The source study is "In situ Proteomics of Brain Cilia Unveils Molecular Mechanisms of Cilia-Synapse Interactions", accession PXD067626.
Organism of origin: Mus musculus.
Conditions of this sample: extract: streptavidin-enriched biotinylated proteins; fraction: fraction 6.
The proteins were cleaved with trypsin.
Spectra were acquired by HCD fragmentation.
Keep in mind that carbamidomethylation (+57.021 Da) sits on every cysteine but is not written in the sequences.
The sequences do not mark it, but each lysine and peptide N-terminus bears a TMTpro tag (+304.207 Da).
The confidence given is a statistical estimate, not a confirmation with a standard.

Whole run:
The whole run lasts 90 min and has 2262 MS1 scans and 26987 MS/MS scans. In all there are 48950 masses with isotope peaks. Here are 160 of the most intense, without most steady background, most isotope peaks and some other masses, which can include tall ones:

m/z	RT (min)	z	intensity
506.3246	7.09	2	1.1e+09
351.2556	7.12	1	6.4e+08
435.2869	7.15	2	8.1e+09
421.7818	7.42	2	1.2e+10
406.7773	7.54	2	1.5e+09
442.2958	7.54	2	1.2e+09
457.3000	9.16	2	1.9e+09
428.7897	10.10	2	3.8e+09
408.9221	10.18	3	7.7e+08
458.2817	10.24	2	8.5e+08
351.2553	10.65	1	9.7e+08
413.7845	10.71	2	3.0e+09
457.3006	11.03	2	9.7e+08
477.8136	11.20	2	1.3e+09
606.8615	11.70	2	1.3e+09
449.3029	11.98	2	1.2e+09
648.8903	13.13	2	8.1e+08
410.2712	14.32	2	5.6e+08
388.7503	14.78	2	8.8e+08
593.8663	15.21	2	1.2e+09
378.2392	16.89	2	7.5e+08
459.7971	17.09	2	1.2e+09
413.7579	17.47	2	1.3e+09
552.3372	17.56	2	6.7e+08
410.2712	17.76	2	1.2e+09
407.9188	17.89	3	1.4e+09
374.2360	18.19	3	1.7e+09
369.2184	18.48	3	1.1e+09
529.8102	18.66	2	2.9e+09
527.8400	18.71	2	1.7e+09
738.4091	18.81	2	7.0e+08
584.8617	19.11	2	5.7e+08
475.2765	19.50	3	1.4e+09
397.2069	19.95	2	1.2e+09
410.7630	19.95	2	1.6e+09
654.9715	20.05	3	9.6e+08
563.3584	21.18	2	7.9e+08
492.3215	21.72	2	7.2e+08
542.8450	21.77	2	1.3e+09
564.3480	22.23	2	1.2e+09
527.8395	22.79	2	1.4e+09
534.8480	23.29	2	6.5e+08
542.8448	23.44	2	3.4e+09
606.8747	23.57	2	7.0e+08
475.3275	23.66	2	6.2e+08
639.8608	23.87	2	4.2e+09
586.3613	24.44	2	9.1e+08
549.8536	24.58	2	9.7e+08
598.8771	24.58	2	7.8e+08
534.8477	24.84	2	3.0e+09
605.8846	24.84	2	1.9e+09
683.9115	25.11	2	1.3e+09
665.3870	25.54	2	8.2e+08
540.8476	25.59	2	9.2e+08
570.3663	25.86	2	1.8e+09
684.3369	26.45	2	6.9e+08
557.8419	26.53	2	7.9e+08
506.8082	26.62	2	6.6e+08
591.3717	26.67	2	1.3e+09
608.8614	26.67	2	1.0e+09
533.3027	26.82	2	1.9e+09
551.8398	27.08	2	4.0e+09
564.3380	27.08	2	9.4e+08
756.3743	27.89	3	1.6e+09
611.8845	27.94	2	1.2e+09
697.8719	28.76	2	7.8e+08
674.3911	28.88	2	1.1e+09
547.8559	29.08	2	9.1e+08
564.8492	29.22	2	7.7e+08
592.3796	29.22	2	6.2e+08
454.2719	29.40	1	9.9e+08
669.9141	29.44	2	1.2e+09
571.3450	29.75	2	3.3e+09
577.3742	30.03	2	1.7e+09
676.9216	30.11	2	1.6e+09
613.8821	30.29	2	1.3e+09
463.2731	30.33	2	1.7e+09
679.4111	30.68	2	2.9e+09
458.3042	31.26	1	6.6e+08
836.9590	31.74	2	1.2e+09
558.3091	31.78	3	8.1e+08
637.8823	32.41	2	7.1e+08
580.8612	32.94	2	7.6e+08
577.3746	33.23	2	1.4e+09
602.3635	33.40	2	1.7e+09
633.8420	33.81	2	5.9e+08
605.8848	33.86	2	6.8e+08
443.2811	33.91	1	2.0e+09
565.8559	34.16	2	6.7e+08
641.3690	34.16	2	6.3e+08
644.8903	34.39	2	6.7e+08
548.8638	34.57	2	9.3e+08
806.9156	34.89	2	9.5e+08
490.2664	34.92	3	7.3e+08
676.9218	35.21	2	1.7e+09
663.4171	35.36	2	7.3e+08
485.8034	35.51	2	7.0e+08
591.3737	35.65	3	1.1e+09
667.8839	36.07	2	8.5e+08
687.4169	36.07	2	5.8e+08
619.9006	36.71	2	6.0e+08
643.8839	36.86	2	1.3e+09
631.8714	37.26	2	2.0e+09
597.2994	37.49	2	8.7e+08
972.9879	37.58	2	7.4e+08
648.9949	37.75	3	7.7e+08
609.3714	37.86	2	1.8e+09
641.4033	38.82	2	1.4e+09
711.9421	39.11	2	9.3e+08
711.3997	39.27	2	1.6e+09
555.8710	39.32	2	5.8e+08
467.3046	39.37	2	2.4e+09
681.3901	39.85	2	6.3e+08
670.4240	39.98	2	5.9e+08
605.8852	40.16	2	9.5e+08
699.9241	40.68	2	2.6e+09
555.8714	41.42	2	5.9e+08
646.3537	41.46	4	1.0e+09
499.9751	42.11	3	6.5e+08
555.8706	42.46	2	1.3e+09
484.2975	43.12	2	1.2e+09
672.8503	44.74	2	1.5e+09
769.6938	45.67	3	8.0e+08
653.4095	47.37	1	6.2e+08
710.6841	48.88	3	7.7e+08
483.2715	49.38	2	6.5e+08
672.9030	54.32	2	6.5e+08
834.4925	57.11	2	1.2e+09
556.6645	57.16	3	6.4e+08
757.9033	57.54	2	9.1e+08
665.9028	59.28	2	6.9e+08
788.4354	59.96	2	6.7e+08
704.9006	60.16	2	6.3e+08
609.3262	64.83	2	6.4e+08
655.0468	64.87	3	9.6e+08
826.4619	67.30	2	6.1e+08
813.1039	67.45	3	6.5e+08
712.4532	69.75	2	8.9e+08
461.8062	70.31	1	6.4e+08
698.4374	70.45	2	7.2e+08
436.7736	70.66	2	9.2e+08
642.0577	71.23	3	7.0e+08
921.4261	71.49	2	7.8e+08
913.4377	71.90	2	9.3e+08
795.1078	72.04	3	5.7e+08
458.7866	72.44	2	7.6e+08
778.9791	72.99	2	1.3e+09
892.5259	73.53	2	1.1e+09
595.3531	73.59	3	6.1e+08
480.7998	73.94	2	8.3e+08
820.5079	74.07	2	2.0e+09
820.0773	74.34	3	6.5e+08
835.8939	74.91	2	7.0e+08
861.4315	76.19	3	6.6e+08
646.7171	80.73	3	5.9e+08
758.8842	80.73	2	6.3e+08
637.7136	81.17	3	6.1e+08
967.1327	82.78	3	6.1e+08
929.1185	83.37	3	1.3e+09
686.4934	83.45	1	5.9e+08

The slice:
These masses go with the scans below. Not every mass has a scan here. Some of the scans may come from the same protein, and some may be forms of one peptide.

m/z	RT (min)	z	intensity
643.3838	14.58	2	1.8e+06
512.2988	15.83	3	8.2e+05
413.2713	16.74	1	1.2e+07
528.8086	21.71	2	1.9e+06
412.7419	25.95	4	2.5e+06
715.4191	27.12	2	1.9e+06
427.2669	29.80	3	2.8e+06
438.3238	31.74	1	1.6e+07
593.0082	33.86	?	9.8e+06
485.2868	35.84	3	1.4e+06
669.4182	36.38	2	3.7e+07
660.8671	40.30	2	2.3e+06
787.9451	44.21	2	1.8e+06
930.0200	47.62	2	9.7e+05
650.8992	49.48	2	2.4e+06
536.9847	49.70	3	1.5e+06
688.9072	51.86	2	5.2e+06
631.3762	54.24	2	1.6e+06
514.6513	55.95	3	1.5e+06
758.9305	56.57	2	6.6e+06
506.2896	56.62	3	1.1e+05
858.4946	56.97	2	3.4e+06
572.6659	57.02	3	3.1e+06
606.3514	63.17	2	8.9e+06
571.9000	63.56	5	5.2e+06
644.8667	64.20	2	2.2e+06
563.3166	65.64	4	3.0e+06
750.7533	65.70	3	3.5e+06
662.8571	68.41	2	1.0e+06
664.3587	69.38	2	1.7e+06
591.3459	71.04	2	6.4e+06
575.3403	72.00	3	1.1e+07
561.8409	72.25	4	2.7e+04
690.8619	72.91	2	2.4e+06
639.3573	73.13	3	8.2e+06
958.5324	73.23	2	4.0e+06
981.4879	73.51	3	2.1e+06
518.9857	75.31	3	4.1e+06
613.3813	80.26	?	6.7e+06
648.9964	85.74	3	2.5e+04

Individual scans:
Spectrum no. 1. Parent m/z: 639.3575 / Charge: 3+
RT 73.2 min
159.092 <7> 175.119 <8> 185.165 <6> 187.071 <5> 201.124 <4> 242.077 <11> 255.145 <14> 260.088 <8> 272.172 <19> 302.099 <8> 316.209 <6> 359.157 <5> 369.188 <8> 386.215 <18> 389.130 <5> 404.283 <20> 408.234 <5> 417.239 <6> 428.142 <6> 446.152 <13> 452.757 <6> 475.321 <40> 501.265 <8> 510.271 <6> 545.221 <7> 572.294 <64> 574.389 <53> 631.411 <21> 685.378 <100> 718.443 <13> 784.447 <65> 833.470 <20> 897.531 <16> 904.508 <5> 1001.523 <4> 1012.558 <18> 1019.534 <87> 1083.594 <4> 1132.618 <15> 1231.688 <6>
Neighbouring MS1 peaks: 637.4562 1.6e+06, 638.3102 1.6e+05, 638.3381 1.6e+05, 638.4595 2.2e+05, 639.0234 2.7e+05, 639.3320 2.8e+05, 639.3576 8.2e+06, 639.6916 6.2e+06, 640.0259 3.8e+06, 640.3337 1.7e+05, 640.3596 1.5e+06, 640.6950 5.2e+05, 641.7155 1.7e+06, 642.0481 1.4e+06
Best candidate: VAVGSDADLVIWNPR [99%]
Peak annotations: 175.119: y1; 272.172: y2; 386.215: y3; 572.294: y4; 685.378: y5; 784.447: y6; 897.531: y7; 1012.558: y8; 1083.594: y9; 404.283: b1; 475.321: b2; 574.389: b3; 631.411: b4; 718.443: b5; 833.470: b6; 904.508: b7; 1019.534: b8; 1132.618: b9; 1231.688: b10; 255.145: y2-NH3; 369.188: y3-NH3; 1001.523: b8-H2O; 187.071: int(DA); 242.077: int(GSD-H2O); 260.088: int(GSD); 302.099: int(DAD); 359.157: int(VGSD); 389.130: int(SDAD); 159.092: imm. W

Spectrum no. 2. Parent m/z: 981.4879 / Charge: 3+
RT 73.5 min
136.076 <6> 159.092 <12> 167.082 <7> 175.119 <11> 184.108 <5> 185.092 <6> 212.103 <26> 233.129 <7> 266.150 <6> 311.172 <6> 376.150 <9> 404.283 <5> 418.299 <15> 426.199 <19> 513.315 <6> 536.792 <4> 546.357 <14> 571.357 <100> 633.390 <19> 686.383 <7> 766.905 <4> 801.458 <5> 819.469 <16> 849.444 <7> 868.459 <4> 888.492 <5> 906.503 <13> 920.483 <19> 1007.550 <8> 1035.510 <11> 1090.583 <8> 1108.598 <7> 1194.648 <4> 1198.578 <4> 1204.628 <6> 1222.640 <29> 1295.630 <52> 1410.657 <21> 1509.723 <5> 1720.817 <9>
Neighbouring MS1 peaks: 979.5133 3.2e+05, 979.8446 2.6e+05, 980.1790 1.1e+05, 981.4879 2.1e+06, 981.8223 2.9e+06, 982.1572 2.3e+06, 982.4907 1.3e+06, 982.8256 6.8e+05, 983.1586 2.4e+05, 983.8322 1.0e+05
Best candidate: IQSWSTTNPNVDPYDAYDPSVLR [99%]
Peak annotations: 175.119: y1; 571.357: y5; 686.383: y6; 849.444: y7; 920.483: y8; 1035.510: y9; 1198.578: y10; 1295.630: y11; 1410.657: y12; 1509.723: y13; 1720.817: y15; 418.299: b1; 546.357: b2; 633.390: b3; 819.469: b4; 906.503: b5; 1007.550: b6; 1108.598: b7; 1222.640: b8; 801.458: b4-H2O; 888.492: b5-H2O; 1090.583: b7-H2O; 1204.628: b8-H2O; 1194.648: a8; 167.082: int(PS-H2O); 184.108: int(NP-CO); 185.092: int(PS); 212.103: int(NP); 311.172: int(PNV); 376.150: int(DPY); 426.199: int(PNVD); 136.076: imm. Y; 159.092: imm. W

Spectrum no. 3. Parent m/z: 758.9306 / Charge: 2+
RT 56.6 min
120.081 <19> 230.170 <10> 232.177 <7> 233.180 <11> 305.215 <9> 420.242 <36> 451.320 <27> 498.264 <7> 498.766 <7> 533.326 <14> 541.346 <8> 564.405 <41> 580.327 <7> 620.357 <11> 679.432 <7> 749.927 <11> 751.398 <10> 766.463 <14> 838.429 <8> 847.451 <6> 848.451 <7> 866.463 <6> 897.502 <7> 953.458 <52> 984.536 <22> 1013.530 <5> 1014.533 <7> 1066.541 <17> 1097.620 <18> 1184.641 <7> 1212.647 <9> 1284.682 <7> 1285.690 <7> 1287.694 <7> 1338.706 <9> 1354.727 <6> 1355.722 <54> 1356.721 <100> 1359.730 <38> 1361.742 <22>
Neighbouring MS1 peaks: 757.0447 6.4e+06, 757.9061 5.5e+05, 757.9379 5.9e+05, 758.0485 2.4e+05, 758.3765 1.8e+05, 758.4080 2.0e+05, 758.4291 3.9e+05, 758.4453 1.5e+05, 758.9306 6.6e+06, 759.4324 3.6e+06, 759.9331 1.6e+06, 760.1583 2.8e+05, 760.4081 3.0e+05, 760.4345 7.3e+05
Best candidate: DISMSDLK [99%]
Peak annotations: 451.320: y1; 564.405: y2; 679.432: y3; 766.463: y4; 897.502: y5; 984.536: y6; 1097.620: y7; 420.242: b1; 533.326: b2; 620.357: b3; 751.398: b4; 838.429: b5; 953.458: b6; 1066.541: b7; 749.927: precursor-H2O(2+); 305.215: cleaved tag

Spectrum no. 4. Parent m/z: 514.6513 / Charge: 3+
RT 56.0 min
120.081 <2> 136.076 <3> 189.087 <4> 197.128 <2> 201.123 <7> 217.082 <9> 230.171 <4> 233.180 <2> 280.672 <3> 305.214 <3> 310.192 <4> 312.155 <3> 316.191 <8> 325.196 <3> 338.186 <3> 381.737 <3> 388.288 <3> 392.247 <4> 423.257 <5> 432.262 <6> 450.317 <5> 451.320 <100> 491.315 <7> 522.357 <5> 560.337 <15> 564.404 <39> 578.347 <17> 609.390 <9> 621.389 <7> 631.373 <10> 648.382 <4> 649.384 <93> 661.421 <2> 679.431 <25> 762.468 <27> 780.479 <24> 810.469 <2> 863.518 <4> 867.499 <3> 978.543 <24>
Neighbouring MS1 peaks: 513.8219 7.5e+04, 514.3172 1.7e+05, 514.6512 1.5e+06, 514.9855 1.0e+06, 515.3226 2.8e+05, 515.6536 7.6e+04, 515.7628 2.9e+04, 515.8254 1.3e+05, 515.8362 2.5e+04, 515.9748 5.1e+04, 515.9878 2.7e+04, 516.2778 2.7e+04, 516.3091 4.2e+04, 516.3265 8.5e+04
Best candidate: SVSAITDIK [99%]
Peak annotations: 451.320: y1; 564.404: y2; 679.431: y3; 780.479: y4; 392.247: b1; 491.315: b2; 578.347: b3; 649.384: b4; 762.468: b5; 863.518: b6; 978.543: b7; 661.421: y3-H2O; 381.737: y4-H2O(2+); 560.337: b3-H2O; 631.373: b4-H2O; 621.389: a4; 189.087: int(TD-CO); 217.082: int(TD); 305.214: cleaved tag

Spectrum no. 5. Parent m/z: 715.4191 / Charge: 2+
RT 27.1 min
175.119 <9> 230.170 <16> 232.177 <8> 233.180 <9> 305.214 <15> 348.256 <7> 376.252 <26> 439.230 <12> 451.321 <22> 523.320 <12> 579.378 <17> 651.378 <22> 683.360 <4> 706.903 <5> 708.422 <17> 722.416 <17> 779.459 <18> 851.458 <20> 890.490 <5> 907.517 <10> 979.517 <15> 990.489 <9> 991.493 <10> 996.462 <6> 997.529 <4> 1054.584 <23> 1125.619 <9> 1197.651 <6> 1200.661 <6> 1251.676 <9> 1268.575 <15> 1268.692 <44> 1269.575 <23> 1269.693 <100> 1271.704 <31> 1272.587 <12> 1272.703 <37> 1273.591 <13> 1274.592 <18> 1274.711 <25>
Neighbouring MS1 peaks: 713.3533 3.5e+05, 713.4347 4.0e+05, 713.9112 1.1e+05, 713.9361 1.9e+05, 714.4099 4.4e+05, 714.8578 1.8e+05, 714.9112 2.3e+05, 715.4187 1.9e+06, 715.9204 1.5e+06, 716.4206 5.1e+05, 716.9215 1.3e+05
Best candidate: AFQAEQK [99%]
Peak annotations: 451.321: y1; 579.378: y2; 708.422: y3; 779.459: y4; 907.517: y5; 1054.584: y6; 376.252: b1; 523.320: b2; 651.378: b3; 722.416: b4; 851.458: b5; 979.517: b6; 890.490: y5-NH3; 348.256: a1; 706.903: precursor-NH3(2+); 305.214: cleaved tag

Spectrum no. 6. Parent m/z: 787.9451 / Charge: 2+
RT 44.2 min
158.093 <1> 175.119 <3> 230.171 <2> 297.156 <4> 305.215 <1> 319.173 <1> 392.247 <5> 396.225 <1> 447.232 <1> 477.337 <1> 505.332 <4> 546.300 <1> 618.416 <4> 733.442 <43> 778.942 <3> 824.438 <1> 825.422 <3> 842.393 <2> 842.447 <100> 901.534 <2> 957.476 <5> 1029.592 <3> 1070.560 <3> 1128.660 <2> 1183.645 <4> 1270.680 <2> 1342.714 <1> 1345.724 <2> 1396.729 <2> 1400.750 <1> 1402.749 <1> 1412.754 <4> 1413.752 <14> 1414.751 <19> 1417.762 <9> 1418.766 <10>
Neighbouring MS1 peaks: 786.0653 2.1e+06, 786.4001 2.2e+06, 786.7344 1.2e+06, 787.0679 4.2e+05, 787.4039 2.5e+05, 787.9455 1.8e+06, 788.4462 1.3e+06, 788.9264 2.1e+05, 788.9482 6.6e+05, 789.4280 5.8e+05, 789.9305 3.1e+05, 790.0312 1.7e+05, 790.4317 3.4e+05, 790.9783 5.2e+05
Best candidate: SLLDPAQVQSGR [99%]
Peak annotations: 175.119: y1; 319.173: y3; 447.232: y4; 546.300: y5; 842.447: y8; 957.476: y9; 1070.560: y10; 1183.645: y11; 392.247: b1; 505.332: b2; 618.416: b3; 733.442: b4; 901.534: b6; 1029.592: b7; 1128.660: b8; 158.093: y1-NH3; 824.438: y8-H2O; 825.422: y8-NH3; 477.337: a2; 778.942: precursor-H2O(2+); 297.156: int(PAQ); 396.225: int(PAQV); 305.215: cleaved tag

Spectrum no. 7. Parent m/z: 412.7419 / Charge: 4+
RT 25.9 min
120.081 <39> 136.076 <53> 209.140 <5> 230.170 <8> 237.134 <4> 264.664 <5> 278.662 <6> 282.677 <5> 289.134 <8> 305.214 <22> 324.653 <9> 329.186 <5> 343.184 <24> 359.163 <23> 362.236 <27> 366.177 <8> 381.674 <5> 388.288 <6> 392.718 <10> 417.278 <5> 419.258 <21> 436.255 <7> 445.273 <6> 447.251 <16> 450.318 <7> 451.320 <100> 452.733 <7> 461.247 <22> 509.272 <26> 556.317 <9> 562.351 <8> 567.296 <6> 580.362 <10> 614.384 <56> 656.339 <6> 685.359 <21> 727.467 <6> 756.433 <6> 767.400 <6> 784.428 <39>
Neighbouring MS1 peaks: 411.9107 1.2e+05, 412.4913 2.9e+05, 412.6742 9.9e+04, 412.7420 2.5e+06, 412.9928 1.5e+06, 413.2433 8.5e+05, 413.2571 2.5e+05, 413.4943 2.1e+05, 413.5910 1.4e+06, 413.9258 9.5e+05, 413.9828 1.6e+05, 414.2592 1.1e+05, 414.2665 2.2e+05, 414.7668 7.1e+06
Best candidate: NHEVHIYK [99%]
Peak annotations: 451.320: y1; 614.384: y2; 727.467: y3; 419.258: b1; 556.317: b2; 278.662: b2(2+); 685.359: b3; 343.184: b3(2+); 784.428: b4; 392.718: b4(2+); 461.247: b5(2+); 767.400: b4-NH3; 452.733: b5-NH3(2+); 509.272: b6-NH3(2+); 756.433: a4; 209.140: int(VH-CO); 237.134: int(VH); 366.177: int(HEV); 136.076: imm. Y; 305.214: cleaved tag

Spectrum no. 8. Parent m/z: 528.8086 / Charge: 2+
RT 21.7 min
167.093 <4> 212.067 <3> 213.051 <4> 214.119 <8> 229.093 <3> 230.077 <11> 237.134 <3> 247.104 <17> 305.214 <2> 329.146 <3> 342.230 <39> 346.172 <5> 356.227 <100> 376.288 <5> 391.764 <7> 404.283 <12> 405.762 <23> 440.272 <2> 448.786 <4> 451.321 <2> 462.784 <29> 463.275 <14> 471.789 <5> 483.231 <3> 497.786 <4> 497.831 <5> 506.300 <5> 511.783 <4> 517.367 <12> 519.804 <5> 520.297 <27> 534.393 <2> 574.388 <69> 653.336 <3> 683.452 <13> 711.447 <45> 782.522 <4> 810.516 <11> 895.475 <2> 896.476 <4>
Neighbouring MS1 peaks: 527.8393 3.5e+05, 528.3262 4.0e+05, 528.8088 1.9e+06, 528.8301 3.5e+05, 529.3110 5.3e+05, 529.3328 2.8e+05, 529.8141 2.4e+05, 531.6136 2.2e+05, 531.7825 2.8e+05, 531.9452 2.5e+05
Best candidate: VLGHVNN [99%]
Peak annotations: 247.104: y2; 346.172: y3; 483.231: y4; 653.336: y6; 404.283: b1; 517.367: b2; 574.388: b3; 711.447: b4; 356.227: b4(2+); 810.516: b5; 405.762: b5(2+); 462.784: b6(2+); 229.093: y2-H2O; 230.077: y2-NH3; 329.146: y3-NH3; 376.288: a1; 683.452: a4; 782.522: a5; 519.804: precursor-H2O(2+); 520.297: precursor-NH3(2+); 214.119: int(VN); 237.134: int(HV); 305.214: cleaved tag

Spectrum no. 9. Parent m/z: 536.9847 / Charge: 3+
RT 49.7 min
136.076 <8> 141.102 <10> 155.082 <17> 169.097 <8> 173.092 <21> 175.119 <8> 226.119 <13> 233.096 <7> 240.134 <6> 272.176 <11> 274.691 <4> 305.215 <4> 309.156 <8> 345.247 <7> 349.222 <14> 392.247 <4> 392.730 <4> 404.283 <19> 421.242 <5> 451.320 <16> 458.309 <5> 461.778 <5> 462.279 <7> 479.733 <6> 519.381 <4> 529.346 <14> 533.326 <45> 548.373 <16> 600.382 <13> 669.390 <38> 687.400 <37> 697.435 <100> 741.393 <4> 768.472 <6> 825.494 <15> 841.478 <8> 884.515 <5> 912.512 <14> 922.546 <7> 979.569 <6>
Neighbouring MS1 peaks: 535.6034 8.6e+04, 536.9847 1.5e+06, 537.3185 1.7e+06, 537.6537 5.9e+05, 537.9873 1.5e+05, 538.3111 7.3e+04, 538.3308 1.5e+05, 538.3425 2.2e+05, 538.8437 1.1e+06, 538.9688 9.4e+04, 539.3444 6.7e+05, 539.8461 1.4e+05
Best candidate: VEPGPGAPAAVLAR [99%]
Peak annotations: 175.119: y1; 458.309: y4; 529.346: y5; 600.382: y6; 697.435: y7; 349.222: y7(2+); 768.472: y8; 825.494: y9; 922.546: y10; 461.778: y10(2+); 979.569: y11; 404.283: b1; 533.326: b2; 687.400: b4; 841.478: b6; 912.512: b7; 669.390: b4-H2O; 884.515: a7; 141.102: int(AP-CO); 155.082: int(PG); 169.097: int(AP); 226.119: int(PGA); 240.134: int(APA); 309.156: int(PGPG); 305.215: cleaved tag

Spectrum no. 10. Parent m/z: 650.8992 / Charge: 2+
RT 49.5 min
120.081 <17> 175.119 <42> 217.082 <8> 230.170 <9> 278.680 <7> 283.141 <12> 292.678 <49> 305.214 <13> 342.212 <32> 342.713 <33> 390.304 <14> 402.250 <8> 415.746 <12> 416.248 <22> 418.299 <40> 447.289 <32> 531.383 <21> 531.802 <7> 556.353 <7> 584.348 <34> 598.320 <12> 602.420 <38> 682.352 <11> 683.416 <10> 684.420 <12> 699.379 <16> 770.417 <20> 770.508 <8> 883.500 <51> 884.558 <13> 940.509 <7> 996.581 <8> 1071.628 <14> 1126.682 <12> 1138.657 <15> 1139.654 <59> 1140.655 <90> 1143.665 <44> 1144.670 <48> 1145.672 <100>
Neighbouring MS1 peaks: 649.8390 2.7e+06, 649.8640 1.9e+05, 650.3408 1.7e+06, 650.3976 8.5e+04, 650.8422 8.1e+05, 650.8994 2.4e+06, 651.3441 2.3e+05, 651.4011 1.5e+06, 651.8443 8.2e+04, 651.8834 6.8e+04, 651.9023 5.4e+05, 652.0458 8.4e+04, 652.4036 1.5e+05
Best candidate: IIAPANLER [90%]
Peak annotations: 175.119: y1; 699.379: y6; 770.417: y7; 883.500: y8; 418.299: b1; 531.383: b2; 602.420: b3; 770.508: b5; 884.558: b6; 1126.682: b8; 682.352: y6-NH3; 390.304: a1; 283.141: int(PAN); 305.214: cleaved tag

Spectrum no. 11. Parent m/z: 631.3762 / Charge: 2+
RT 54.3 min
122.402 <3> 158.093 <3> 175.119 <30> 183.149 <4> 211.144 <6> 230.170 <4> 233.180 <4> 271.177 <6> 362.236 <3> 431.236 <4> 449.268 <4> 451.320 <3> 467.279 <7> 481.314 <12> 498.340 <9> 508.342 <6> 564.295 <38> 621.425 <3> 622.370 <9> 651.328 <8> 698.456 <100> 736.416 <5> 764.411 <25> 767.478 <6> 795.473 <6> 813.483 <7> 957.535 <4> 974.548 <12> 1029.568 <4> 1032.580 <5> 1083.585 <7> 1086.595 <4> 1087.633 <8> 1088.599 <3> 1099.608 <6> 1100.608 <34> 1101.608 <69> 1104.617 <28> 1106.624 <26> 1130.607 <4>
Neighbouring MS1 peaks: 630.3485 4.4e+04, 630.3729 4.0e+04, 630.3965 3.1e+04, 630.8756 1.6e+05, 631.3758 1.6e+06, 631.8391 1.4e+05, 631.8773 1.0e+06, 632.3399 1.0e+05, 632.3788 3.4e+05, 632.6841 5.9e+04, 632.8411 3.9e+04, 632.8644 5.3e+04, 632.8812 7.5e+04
Best candidate: GSN(deam)SLPLLR [99%]
Peak annotations: 175.119: y1; 498.340: y4; 698.456: y6; 813.483: y7; 362.236: b1; 449.268: b2; 564.295: b3; 651.328: b4; 764.411: b5; 974.548: b7; 1087.633: b8; 158.093: y1-NH3; 271.177: y2-NH3; 481.314: y4-NH3; 795.473: y7-H2O; 736.416: a5; 622.370: precursor-H2O(2+); 183.149: int(LP-CO); 211.144: int(LP)

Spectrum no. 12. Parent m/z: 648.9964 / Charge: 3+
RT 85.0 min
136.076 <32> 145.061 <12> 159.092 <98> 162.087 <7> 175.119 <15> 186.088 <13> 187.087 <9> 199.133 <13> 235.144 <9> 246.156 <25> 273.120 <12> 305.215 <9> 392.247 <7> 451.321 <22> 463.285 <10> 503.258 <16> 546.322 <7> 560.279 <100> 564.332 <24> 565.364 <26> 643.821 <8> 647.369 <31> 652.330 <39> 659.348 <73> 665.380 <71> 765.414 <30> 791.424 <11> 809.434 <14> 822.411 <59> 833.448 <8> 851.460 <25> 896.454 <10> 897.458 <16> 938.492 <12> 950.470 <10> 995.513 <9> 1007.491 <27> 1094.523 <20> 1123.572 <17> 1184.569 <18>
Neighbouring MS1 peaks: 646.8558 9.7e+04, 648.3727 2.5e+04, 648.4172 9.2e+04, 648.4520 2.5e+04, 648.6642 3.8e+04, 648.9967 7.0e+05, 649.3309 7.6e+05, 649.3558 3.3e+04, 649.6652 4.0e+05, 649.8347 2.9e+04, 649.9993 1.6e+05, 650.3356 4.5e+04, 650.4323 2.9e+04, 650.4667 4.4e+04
Best candidate: no confident match

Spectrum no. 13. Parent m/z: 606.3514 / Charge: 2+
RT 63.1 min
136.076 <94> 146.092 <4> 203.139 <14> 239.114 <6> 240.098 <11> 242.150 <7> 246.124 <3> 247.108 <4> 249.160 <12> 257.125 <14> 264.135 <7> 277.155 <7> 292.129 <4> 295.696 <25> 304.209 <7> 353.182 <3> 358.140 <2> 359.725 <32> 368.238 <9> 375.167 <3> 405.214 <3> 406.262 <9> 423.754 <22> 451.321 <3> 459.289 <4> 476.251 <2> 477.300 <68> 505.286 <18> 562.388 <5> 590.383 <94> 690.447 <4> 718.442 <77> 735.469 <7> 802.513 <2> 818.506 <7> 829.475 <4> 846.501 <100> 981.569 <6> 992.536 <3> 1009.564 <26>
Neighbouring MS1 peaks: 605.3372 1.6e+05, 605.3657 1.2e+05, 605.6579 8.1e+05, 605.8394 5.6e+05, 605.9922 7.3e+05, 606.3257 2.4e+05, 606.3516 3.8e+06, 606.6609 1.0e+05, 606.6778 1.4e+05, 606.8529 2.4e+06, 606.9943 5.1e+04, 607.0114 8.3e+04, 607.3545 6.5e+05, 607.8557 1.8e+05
Best candidate: TALQQYLA [99%]
Peak annotations: 203.139: y2; 406.262: b1; 477.300: b2; 590.383: b3; 718.442: b4; 846.501: b5; 1009.564: b6; 476.251: y4-H2O; 459.289: b2-H2O; 829.475: b5-NH3; 992.536: b6-NH3; 562.388: a3; 690.447: a4; 818.506: a5; 981.569: a6; 242.150: int(LQ); 249.160: int(YL-CO); 257.125: int(QQ); 264.135: int(QY-CO); 277.155: int(YL); 292.129: int(QY); 405.214: int(QYL); 136.076: imm. Y

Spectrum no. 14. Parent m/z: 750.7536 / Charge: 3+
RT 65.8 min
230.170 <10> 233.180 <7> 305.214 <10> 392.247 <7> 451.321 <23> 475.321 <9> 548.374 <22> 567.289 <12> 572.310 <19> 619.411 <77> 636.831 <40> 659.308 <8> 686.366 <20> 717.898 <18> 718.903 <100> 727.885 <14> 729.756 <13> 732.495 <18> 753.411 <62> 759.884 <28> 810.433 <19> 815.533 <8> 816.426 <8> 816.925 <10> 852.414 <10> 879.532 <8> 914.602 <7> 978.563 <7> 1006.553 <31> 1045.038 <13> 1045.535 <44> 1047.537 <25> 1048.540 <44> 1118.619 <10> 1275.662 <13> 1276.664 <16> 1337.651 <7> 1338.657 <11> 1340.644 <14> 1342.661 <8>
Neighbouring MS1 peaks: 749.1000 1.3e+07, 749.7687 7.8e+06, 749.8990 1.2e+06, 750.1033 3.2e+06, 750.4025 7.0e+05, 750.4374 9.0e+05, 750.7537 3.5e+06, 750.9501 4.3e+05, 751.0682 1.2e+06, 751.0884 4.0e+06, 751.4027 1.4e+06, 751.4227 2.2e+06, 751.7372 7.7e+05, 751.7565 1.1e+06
Best candidate: GLYDGPVHEVM(ox)LPAK [99%]
Peak annotations: 451.321: y1; 619.411: y3; 732.495: y4; 879.532: y5; 475.321: b2; 753.411: b4; 810.433: b5; 1006.553: b7; 572.310: b8(2+); 636.831: b9(2+); 686.366: b10(2+); 759.884: b11(2+); 816.426: b12(2+); 815.533: y5-CH4SO; 914.602: y6-CH4SO; 978.563: a7; 305.214: cleaved tag; 816.925: b12(2+) M+1

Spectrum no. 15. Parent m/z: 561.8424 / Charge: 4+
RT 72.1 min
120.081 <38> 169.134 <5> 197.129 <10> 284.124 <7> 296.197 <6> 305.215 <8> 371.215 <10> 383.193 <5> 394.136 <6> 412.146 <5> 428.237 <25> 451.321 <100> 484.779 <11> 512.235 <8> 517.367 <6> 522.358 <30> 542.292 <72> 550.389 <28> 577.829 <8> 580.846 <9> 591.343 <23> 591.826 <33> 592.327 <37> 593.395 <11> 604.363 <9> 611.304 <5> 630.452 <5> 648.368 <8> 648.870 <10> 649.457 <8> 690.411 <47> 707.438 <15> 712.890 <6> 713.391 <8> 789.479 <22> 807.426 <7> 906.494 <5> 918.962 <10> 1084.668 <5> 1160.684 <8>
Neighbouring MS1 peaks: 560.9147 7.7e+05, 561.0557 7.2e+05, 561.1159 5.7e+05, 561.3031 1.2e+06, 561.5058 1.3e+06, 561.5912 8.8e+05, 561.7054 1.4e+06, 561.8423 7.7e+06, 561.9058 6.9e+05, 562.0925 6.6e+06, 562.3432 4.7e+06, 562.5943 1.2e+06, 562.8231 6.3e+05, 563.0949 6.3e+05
Best candidate: GTAGVVPVVPGEVEVVK [90%]
Peak annotations: 451.321: y1; 550.389: y2; 649.457: y3; 1160.684: y8; 580.846: y8(2+); 591.343: b4; 690.411: b5; 789.479: b6; 1084.668: b9; 284.124: int(PGE); 296.197: int(VVP); 383.193: int(VPGE); 512.235: int(PGEVE); 611.304: int(PGEVEV); 305.215: cleaved tag

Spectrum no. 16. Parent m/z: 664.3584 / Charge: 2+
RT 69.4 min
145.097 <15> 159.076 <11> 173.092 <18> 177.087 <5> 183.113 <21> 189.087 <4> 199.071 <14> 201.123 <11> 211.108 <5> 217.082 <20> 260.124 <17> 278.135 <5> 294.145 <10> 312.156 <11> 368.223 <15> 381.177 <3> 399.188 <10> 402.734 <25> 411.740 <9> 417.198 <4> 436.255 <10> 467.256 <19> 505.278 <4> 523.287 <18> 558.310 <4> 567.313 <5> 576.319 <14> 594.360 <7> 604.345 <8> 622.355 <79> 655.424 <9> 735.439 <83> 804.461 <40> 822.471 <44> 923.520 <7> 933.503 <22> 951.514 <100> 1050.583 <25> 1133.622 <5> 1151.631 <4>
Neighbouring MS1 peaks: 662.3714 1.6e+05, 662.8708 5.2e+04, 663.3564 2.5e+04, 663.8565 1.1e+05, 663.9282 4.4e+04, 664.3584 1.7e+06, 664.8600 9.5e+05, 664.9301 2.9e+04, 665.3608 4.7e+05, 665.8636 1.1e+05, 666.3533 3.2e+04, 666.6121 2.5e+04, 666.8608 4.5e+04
Best candidate: MSVLSEVTAS [99%]
Peak annotations: 177.087: y2; 278.135: y3; 436.255: b1; 523.287: b2; 622.355: b3; 735.439: b4; 822.471: b5; 951.514: b6; 1050.583: b7; 1151.631: b8; 159.076: y2-H2O; 260.124: y3-H2O; 505.278: b2-H2O; 604.345: b3-H2O; 804.461: b5-H2O; 933.503: b6-H2O; 1133.622: b8-H2O; 594.360: a3; 923.520: a6; 145.097: int(TA-CO); 173.092: int(TA); 183.113: int(LS-H2O); 189.087: int(SE-CO); 199.071: int(SE-H2O); 201.123: int(LS); 217.082: int(SE); 417.198: int(SEVT)

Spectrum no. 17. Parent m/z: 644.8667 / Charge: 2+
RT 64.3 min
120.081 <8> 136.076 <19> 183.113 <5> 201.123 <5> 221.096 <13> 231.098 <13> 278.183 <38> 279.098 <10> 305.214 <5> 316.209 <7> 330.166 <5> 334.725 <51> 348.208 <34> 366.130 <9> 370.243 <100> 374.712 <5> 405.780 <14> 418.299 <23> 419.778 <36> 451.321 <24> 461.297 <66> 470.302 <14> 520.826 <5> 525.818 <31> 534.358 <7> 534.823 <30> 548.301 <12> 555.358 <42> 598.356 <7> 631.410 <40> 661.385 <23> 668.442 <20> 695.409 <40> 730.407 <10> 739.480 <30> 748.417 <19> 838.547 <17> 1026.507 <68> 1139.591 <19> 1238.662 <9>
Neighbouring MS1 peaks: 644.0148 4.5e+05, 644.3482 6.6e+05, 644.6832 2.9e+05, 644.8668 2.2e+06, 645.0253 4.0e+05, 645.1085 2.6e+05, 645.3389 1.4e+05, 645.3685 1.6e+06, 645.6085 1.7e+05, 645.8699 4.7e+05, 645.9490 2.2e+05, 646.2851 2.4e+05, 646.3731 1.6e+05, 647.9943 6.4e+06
Best candidate: IHLAVTEMA [99%]
Peak annotations: 221.096: y2; 418.299: b1; 555.358: b2; 668.442: b3; 739.480: b4; 370.243: b4(2+); 838.547: b5; 419.778: b5(2+); 470.302: b6(2+); 534.823: b7(2+); 461.297: b6-H2O(2+); 525.818: b7-H2O(2+); 183.113: int(VT-H2O); 201.123: int(VT); 231.098: int(TE); 330.166: int(VTE); 305.214: cleaved tag

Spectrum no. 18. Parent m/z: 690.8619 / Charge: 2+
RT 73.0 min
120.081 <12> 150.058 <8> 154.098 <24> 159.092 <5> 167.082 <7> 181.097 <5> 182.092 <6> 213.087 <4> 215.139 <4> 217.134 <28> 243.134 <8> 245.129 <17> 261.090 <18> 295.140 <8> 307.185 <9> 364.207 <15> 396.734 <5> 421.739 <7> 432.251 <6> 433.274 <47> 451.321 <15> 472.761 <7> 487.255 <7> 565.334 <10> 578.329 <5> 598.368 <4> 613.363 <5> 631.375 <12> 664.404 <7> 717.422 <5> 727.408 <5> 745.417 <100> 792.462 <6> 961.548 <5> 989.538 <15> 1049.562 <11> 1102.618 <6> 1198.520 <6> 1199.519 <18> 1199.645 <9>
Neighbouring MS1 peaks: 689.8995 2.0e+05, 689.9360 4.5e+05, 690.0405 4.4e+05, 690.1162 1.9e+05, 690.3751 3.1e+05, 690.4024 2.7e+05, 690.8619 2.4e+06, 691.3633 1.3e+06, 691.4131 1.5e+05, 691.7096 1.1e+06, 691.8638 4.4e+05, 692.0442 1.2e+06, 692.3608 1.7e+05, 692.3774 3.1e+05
Best candidate: QPTNPFLEM [99%]
Peak annotations: 150.058: y1; 433.274: b1; 631.375: b3; 745.417: b4; 989.538: b6; 1102.618: b7; 261.090: y2-H2O; 613.363: b3-H2O; 727.408: b4-H2O; 717.422: a4; 961.548: a6; 215.139: int(LE-CO); 217.134: int(PF-CO); 243.134: int(LE); 245.129: int(PF); 487.255: int(PFLE); 120.081: imm. F

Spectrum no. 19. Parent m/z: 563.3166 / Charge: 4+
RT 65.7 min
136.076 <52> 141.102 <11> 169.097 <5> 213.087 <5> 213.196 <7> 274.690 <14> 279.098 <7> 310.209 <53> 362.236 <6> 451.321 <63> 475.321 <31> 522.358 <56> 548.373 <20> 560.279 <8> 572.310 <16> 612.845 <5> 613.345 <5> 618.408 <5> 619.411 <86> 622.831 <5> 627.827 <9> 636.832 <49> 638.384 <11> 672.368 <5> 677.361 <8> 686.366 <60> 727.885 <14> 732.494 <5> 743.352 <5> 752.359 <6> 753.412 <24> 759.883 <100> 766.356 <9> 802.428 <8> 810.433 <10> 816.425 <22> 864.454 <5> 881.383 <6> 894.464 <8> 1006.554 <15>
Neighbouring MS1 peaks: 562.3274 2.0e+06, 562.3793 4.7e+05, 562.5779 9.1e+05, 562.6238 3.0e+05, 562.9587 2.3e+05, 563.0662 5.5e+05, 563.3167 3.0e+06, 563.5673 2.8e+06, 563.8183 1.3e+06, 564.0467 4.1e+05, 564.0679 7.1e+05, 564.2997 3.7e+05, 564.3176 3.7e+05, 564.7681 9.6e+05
Same neutral mass as scan 14, in a different charge state and at about the same time. The peaks in common include scan 14's b8(2+), b9(2+), b10(2+), b11(2+), b12(2+), y1, y3 and y4.
Best candidate: GLYDGPVHEVM(ox)LPAK [99%]
Peak annotations: 451.321: y1; 522.358: y2; 619.411: y3; 310.209: y3(2+); 732.494: y4; 362.236: b1; 475.321: b2; 638.384: b3; 753.412: b4; 810.433: b5; 1006.554: b7; 572.310: b8(2+); 636.832: b9(2+); 686.366: b10(2+); 759.883: b11(2+); 816.425: b12(2+); 627.827: b9-H2O(2+); 677.361: b10-H2O(2+); 141.102: int(PA-CO); 169.097: int(PA); 279.098: int(YD); 136.076: imm. Y

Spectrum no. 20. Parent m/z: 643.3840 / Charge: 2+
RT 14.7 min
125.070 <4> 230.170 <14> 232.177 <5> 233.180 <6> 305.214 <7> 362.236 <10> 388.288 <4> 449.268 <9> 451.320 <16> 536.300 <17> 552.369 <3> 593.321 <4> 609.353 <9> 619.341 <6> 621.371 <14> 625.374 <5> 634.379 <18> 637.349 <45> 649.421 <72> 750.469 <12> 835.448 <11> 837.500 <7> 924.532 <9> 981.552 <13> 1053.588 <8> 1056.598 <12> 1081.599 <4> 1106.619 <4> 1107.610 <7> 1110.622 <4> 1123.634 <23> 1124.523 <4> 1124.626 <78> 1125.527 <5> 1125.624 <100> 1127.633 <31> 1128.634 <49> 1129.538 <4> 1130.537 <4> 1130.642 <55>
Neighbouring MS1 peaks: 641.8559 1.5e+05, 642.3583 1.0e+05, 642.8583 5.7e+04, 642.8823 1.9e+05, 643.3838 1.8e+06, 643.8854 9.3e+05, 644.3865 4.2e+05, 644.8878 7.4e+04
Best candidate: GSSTPTK [99%]
Peak annotations: 451.320: y1; 552.369: y2; 649.421: y3; 750.469: y4; 837.500: y5; 924.532: y6; 362.236: b1; 449.268: b2; 536.300: b3; 637.349: b4; 835.448: b6; 619.341: b4-H2O; 609.353: a4; 634.379: precursor-H2O(2+); 305.214: cleaved tag

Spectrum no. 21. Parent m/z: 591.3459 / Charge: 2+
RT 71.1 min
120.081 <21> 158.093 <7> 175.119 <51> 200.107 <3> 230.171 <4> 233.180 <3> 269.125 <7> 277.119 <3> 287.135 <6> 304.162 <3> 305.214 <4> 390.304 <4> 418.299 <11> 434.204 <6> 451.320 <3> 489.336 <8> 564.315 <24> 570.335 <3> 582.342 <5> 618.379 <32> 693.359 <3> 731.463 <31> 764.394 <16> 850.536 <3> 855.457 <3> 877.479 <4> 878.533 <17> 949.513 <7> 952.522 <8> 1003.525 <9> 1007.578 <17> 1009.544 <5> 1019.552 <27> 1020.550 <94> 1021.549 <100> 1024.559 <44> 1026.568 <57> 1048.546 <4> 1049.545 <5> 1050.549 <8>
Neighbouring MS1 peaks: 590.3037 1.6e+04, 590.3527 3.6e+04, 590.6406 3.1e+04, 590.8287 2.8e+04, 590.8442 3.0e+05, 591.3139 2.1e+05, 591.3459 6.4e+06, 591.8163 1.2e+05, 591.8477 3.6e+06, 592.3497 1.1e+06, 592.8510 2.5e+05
Best candidate: LAELFER [99%]
Peak annotations: 175.119: y1; 304.162: y2; 564.315: y4; 693.359: y5; 764.394: y6; 418.299: b1; 489.336: b2; 618.379: b3; 731.463: b4; 878.533: b5; 1007.578: b6; 158.093: y1-NH3; 287.135: y2-NH3; 434.204: y3-NH3; 390.304: a1; 850.536: a5; 582.342: precursor-H2O(2+); 120.081: imm. F; 305.214: cleaved tag

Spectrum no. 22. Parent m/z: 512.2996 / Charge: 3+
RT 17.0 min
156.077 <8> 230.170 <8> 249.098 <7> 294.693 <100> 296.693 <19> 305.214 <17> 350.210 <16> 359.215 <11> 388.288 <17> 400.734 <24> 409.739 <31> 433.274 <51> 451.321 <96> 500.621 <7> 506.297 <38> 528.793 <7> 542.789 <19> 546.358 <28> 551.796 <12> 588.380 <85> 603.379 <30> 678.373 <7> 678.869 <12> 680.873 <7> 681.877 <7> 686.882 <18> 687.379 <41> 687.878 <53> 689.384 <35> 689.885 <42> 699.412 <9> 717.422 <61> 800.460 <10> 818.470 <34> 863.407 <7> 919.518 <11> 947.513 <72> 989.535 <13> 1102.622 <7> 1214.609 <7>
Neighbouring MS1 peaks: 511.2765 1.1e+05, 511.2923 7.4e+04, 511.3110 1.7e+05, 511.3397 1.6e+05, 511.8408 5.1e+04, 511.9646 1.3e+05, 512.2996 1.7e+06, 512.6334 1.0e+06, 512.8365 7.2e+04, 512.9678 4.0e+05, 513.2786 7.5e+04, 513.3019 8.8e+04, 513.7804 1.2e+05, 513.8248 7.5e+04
Best candidate: QIGNTEHK [99%]
Peak annotations: 451.321: y1; 588.380: y2; 294.693: y2(2+); 359.215: y3(2+); 409.739: y4(2+); 989.535: y6; 1102.622: y7; 433.274: b1; 546.358: b2; 603.379: b3; 717.422: b4; 818.470: b5; 947.513: b6; 542.789: b7(2+); 350.210: y3-H2O(2+); 400.734: y4-H2O(2+); 699.412: b4-H2O; 800.460: b5-H2O; 919.518: a6; 506.297: precursor-H2O(3+); 305.214: cleaved tag

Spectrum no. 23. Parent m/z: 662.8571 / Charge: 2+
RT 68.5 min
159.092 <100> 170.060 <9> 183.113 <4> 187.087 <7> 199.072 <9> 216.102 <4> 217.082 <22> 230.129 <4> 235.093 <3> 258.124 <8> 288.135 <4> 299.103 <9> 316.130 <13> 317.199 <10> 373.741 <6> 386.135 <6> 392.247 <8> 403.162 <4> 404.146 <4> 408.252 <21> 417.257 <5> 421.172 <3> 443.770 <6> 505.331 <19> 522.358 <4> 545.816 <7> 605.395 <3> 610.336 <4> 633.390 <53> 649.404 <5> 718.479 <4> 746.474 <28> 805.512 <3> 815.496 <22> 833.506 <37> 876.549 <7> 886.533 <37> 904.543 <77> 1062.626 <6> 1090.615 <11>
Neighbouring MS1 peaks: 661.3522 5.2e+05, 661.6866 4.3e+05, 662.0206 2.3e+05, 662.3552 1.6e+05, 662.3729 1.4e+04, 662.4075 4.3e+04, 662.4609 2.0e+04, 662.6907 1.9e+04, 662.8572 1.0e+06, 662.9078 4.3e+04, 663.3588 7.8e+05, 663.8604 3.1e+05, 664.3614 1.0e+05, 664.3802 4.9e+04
Best candidate: SLQLSAWES [99%]
Peak annotations: 235.093: y2; 421.172: y3; 392.247: b1; 505.331: b2; 633.390: b3; 746.474: b4; 833.506: b5; 904.543: b6; 1090.615: b7; 217.082: y2-H2O; 403.162: y3-H2O; 815.496: b5-H2O; 886.533: b6-H2O; 605.395: a3; 718.479: a4; 805.512: a5; 876.549: a6; 1062.626: a7; 230.129: int(AW-CO); 258.124: int(AW); 288.135: int(WE-CO); 316.130: int(WE); 159.092: imm. W

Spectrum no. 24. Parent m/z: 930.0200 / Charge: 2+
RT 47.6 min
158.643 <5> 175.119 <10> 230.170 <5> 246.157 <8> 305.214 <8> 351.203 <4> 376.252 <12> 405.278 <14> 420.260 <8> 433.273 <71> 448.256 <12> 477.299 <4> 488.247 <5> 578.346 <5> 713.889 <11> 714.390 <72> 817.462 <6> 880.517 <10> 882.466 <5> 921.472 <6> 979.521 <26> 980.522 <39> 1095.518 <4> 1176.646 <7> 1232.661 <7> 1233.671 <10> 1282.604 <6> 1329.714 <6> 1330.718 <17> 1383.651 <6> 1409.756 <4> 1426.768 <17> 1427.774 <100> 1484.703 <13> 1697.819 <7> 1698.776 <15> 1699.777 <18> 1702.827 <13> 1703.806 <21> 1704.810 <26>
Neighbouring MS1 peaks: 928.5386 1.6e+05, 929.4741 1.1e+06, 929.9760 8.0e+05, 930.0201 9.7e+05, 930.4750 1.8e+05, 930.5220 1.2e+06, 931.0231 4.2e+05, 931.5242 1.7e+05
Best candidate: QPPGPVPPPSLPSER [99%]
Peak annotations: 175.119: y1; 488.247: y4; 882.466: y8; 979.521: y9; 1232.661: y12; 1329.714: y13; 1426.768: y14; 713.889: y14(2+); 433.273: b1; 880.517: b6; 1409.756: y14-NH3; 405.278: a1; 351.203: int(PGPV); 448.256: int(PPGPV); 305.214: cleaved tag; 1233.671: y12 M+1

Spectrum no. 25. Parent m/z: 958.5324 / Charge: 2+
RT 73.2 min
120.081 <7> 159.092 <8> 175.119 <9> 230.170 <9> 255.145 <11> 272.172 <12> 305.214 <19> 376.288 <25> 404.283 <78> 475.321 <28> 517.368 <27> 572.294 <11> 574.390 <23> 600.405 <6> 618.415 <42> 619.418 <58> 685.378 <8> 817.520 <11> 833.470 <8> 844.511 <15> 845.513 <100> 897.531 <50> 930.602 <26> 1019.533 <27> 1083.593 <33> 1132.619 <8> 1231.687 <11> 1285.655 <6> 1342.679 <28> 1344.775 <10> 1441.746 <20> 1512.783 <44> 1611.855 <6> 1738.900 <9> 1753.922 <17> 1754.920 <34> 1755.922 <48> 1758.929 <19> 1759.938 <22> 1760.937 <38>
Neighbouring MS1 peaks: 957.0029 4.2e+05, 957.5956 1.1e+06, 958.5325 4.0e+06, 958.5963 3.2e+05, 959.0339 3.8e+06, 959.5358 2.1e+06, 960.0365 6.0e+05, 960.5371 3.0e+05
Same neutral mass as scan 1, in a different charge state and at about the same time. Shared peaks include scan 1's b9, b10, y1, y2, y4, y5, y7 and y9.
Best candidate: VAVGSDADLVIWNPR [99%]
Peak annotations: 175.119: y1; 272.172: y2; 572.294: y4; 685.378: y5; 897.531: y7; 1083.593: y9; 1285.655: y11; 1342.679: y12; 1441.746: y13; 1512.783: y14; 404.283: b1; 475.321: b2; 574.390: b3; 833.470: b6; 1019.533: b8; 1132.619: b9; 1231.687: b10; 1344.775: b11; 255.145: y2-NH3; 376.288: a1; 159.092: imm. W; 305.214: cleaved tag

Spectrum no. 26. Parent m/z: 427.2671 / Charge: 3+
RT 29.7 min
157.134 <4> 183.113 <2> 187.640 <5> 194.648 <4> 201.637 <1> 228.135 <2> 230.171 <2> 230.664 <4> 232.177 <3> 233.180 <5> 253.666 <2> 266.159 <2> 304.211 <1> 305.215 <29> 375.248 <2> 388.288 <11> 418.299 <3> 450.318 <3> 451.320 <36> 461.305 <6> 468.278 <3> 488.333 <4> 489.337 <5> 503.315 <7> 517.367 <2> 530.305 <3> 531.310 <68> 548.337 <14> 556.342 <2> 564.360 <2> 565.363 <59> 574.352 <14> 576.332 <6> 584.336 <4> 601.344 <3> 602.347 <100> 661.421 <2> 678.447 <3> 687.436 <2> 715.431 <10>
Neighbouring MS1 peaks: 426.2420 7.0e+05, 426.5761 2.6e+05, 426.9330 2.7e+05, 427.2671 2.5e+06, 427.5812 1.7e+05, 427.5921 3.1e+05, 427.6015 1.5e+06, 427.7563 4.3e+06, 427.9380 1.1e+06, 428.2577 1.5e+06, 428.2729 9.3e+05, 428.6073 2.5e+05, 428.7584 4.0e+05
Best candidate: EPALGGK [55%]; EPLAGGK [5%]; something else [40%]
These differ by one swap of neighbours.
Peak annotations for the leading candidate: 451.320: y1; 565.363: y3; 678.447: y4; 375.248: y5(2+); 531.310: b2; 602.347: b3; 715.431: b4; 548.337: y3-NH3; 661.421: y4-NH3; 584.336: b3-H2O; 503.315: a2; 574.352: a3; 687.436: a4; 228.135: int(LGG); 305.215: cleaved tag

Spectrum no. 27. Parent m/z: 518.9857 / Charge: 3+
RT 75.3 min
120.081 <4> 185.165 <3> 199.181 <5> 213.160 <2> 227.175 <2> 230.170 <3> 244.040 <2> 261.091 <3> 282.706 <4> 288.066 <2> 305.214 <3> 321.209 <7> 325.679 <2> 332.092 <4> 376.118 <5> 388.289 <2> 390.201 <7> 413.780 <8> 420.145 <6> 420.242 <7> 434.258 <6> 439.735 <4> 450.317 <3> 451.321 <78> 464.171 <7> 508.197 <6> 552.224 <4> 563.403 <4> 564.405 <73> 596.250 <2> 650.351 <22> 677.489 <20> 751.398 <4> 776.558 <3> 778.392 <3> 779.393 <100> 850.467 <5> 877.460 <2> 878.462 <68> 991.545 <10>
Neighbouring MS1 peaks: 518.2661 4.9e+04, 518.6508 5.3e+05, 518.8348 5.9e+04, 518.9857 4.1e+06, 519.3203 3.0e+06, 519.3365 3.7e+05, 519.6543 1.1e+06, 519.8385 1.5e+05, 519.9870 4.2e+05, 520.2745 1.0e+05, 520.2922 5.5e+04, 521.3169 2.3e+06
Best candidate: DVMEVILK [99%]
Peak annotations: 451.321: y1; 564.405: y2; 282.706: y2(2+); 677.489: y3; 776.558: y4; 420.242: b1; 650.351: b3; 779.393: b4; 878.462: b5; 991.545: b6; 751.398: a4; 850.467: a5; 185.165: int(VI-CO); 199.181: int(IL-CO); 213.160: int(VI); 227.175: int(IL); 261.091: int(ME); 305.214: cleaved tag

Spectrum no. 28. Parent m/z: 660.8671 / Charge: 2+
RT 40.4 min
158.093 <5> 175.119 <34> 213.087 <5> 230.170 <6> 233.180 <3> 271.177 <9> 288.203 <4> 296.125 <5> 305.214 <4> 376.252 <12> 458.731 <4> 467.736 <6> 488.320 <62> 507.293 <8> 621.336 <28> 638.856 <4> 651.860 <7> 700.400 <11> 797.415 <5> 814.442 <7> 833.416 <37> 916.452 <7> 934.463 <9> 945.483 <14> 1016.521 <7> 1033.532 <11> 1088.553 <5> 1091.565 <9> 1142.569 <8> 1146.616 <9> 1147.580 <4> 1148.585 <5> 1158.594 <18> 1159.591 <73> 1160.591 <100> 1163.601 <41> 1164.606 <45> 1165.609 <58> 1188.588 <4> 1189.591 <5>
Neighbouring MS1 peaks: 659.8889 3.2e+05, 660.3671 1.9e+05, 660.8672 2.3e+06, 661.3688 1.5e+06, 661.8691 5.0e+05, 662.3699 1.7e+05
Best candidate: AMNPDTVLR [99%]
Peak annotations: 175.119: y1; 288.203: y2; 488.320: y4; 700.400: y6; 814.442: y7; 945.483: y8; 376.252: b1; 507.293: b2; 621.336: b3; 833.416: b5; 934.463: b6; 1033.532: b7; 1146.616: b8; 158.093: y1-NH3; 271.177: y2-NH3; 797.415: y7-NH3; 916.452: b6-H2O; 651.860: precursor-H2O(2+); 213.087: int(PD); 305.214: cleaved tag

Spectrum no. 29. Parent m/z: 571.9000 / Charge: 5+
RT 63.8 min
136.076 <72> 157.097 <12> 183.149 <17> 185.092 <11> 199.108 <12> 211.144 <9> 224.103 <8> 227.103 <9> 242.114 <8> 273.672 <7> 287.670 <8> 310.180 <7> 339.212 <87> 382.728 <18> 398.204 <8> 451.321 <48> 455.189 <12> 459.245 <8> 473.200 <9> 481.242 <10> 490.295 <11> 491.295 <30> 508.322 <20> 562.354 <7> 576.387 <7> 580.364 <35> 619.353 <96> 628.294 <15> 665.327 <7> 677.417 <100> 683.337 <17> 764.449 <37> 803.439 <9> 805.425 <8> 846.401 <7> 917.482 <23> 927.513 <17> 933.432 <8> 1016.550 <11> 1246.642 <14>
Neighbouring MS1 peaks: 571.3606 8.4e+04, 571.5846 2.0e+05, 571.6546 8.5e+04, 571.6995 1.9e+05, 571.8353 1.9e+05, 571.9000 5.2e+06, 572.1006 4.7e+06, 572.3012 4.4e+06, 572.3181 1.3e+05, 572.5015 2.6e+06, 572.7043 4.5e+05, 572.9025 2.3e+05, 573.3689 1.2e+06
Best candidate: unknown

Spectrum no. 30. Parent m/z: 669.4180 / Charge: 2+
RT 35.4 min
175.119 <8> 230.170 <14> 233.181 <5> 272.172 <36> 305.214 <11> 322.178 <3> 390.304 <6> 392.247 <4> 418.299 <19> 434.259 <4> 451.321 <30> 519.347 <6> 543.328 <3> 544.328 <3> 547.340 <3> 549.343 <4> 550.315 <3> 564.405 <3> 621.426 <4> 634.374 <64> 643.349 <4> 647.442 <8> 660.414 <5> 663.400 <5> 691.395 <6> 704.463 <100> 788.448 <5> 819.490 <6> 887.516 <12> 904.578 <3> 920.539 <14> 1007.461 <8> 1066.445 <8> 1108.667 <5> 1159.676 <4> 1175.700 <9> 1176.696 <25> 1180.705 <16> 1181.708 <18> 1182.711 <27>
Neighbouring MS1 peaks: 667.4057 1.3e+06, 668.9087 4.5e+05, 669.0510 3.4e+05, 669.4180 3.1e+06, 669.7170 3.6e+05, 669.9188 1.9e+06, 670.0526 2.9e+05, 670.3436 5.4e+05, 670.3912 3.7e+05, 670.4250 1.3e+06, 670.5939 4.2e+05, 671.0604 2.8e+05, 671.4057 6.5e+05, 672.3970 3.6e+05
Best candidate: SELGPVK [90%]
Peak annotations: 451.321: y1; 647.442: y3; 704.463: y4; 392.247: b1; 634.374: b3; 691.395: b4; 788.448: b5; 887.516: b6; 663.400: a4; 660.414: precursor-H2O(2+); 305.214: cleaved tag

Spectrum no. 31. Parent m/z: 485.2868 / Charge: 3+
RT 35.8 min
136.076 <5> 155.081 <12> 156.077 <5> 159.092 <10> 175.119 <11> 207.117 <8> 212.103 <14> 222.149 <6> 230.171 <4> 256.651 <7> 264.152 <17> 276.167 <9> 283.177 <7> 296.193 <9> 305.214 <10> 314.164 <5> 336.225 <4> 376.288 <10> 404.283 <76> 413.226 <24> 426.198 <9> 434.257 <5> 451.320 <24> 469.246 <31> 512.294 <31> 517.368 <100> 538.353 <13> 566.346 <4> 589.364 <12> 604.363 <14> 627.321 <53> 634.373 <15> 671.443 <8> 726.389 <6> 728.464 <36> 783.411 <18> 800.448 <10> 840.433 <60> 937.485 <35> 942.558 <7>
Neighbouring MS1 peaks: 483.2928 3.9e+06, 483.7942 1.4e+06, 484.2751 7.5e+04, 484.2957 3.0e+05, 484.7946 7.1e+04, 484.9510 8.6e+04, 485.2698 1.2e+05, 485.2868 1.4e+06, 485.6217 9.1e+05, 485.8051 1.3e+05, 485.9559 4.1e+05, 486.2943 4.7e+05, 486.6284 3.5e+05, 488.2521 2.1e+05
Best candidate: VLPGGVDVHTR [99%]
Peak annotations: 175.119: y1; 276.167: y2; 413.226: y3; 207.117: y3(2+); 512.294: y4; 256.651: y4(2+); 627.321: y5; 314.164: y5(2+); 726.389: y6; 783.411: y7; 840.433: y8; 937.485: y9; 469.246: y9(2+); 404.283: b1; 517.368: b2; 671.443: b4; 728.464: b5; 942.558: b7; 376.288: a1; 155.081: int(PG); 212.103: int(PGG); 426.198: int(PGGVD); 305.214: cleaved tag

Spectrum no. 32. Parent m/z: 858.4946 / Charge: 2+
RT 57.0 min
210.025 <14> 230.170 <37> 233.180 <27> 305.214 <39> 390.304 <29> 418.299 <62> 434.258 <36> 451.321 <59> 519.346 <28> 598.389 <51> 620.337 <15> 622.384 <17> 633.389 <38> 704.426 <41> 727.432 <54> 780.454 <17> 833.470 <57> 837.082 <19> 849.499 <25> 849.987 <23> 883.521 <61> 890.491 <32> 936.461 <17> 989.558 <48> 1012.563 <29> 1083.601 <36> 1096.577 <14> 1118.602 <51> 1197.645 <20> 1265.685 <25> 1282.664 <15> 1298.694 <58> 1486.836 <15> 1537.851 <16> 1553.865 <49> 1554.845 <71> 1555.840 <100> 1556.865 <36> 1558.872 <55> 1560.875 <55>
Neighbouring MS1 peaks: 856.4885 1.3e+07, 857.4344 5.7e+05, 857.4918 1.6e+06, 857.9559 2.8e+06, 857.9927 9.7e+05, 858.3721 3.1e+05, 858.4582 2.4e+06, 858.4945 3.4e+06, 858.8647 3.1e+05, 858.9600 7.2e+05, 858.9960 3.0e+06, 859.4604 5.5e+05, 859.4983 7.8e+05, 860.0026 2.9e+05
Best candidate: LTNAEGVEFK [99%]
Peak annotations: 451.321: y1; 598.389: y2; 727.432: y3; 883.521: y5; 1012.563: y6; 1083.601: y7; 1197.645: y8; 1298.694: y9; 418.299: b1; 519.346: b2; 633.389: b3; 704.426: b4; 833.470: b5; 890.491: b6; 989.558: b7; 1118.602: b8; 390.304: a1; 849.987: precursor-NH3(2+); 305.214: cleaved tag

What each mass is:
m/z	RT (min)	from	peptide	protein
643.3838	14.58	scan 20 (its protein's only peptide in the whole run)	GSSTPTK	Spag9 (rests on one peptide)
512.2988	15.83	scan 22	QIGNTEHK	Pds5b
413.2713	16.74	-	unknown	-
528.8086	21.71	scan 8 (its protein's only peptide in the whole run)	VLGHVNN	Gdap1 (rests on one peptide)
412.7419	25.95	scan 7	NHEVHIYK	Arpc1a
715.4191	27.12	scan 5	AFQAEQK	Armc8
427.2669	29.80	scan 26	EPALGGK (uncertain)	-
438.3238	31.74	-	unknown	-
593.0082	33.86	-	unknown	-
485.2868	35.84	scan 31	VLPGGVDVHTR	Dpysl4
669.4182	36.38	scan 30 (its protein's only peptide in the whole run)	SELGPVK	Xylt2 (rests on one peptide)
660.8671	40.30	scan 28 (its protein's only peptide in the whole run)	AMNPDTVLR	Bpnt1 (rests on one peptide)
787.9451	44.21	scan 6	SLLDPAQVQSGR	Git1
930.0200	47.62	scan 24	QPPGPVPPPSLPSER	Git1
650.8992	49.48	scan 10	IIAPANLER	-
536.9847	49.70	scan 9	VEPGPGAPAAVLAR	Map7d1
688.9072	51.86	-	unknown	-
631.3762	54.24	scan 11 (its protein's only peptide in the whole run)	GSN(deam)SLPLLR	Tmem33 (rests on one peptide)
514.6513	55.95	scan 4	SVSAITDIK	Armc8
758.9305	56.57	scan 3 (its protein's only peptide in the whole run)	DISMSDLK	Exoc6 (rests on one peptide)
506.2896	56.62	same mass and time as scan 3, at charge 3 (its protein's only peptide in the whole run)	DISMSDLK	Exoc6 (rests on one peptide)
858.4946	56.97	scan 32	LTNAEGVEFK	Srp72
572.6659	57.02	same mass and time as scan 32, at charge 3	LTNAEGVEFK	Srp72
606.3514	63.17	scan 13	TALQQYLA	Armc8
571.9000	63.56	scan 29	unknown	-
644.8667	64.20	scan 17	IHLAVTEMA	Git1
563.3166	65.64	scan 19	GLYDGPVHEVM(ox)LPAK	Dpysl4
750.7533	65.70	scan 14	GLYDGPVHEVM(ox)LPAK	Dpysl4
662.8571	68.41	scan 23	SLQLSAWES	Map7d1
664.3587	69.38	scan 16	MSVLSEVTAS	Armc8
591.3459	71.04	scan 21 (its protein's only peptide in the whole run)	LAELFER	Snx32 (rests on one peptide)
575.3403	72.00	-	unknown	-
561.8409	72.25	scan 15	GTAGVVPVVPGEVEVVK	Mapk3
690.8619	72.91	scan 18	QPTNPFLEM	Pds5b (or a close relative)
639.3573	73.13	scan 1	VAVGSDADLVIWNPR	Dpysl4
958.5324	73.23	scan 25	VAVGSDADLVIWNPR	Dpysl4
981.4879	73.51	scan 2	IQSWSTTNPNVDPYDAYDPSVLR	Strn
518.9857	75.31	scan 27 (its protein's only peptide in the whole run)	DVMEVILK	L2hgdh (rests on one peptide)
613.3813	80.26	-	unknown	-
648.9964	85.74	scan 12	unknown	-

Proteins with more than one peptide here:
- Scans 1, 14, 19, 25 and 31: 3 peptides of Dihydropyrimidinase-related protein 4 (Dpysl4, O35098). These scans cover residues 65-75, 401-415 and 497-511 of its 572 residues.
- Scans 4, 5, 13 and 16: 4 peptides of Armadillo repeat-containing protein 8 (Armc8, Q9DBR3). These scans cover residues 11-20, 337-345, 496-502 and 666-673 of its 673 residues.
- Scans 6, 17 and 24: 3 peptides of ARF GTPase-activating protein GIT1 (Git1, Q68FF6). These scans cover residues 79-90, 482-496 and 687-695 of its 770 residues.
- Scans 9 and 23: 2 peptides of MAP7 domain-containing protein 1 (Map7d1, A2AJI0). These scans cover residues 7-20 and 288-296 of its 846 residues.
- Scans 18 and 22: 2 peptides of Sister chromatid cohesion protein PDS5 homolog B (Pds5b, Q4VA53). These scans cover residues 592-600 and 1331-1338 of its 1446 residues. 1 of the peptides could also come from a close relative.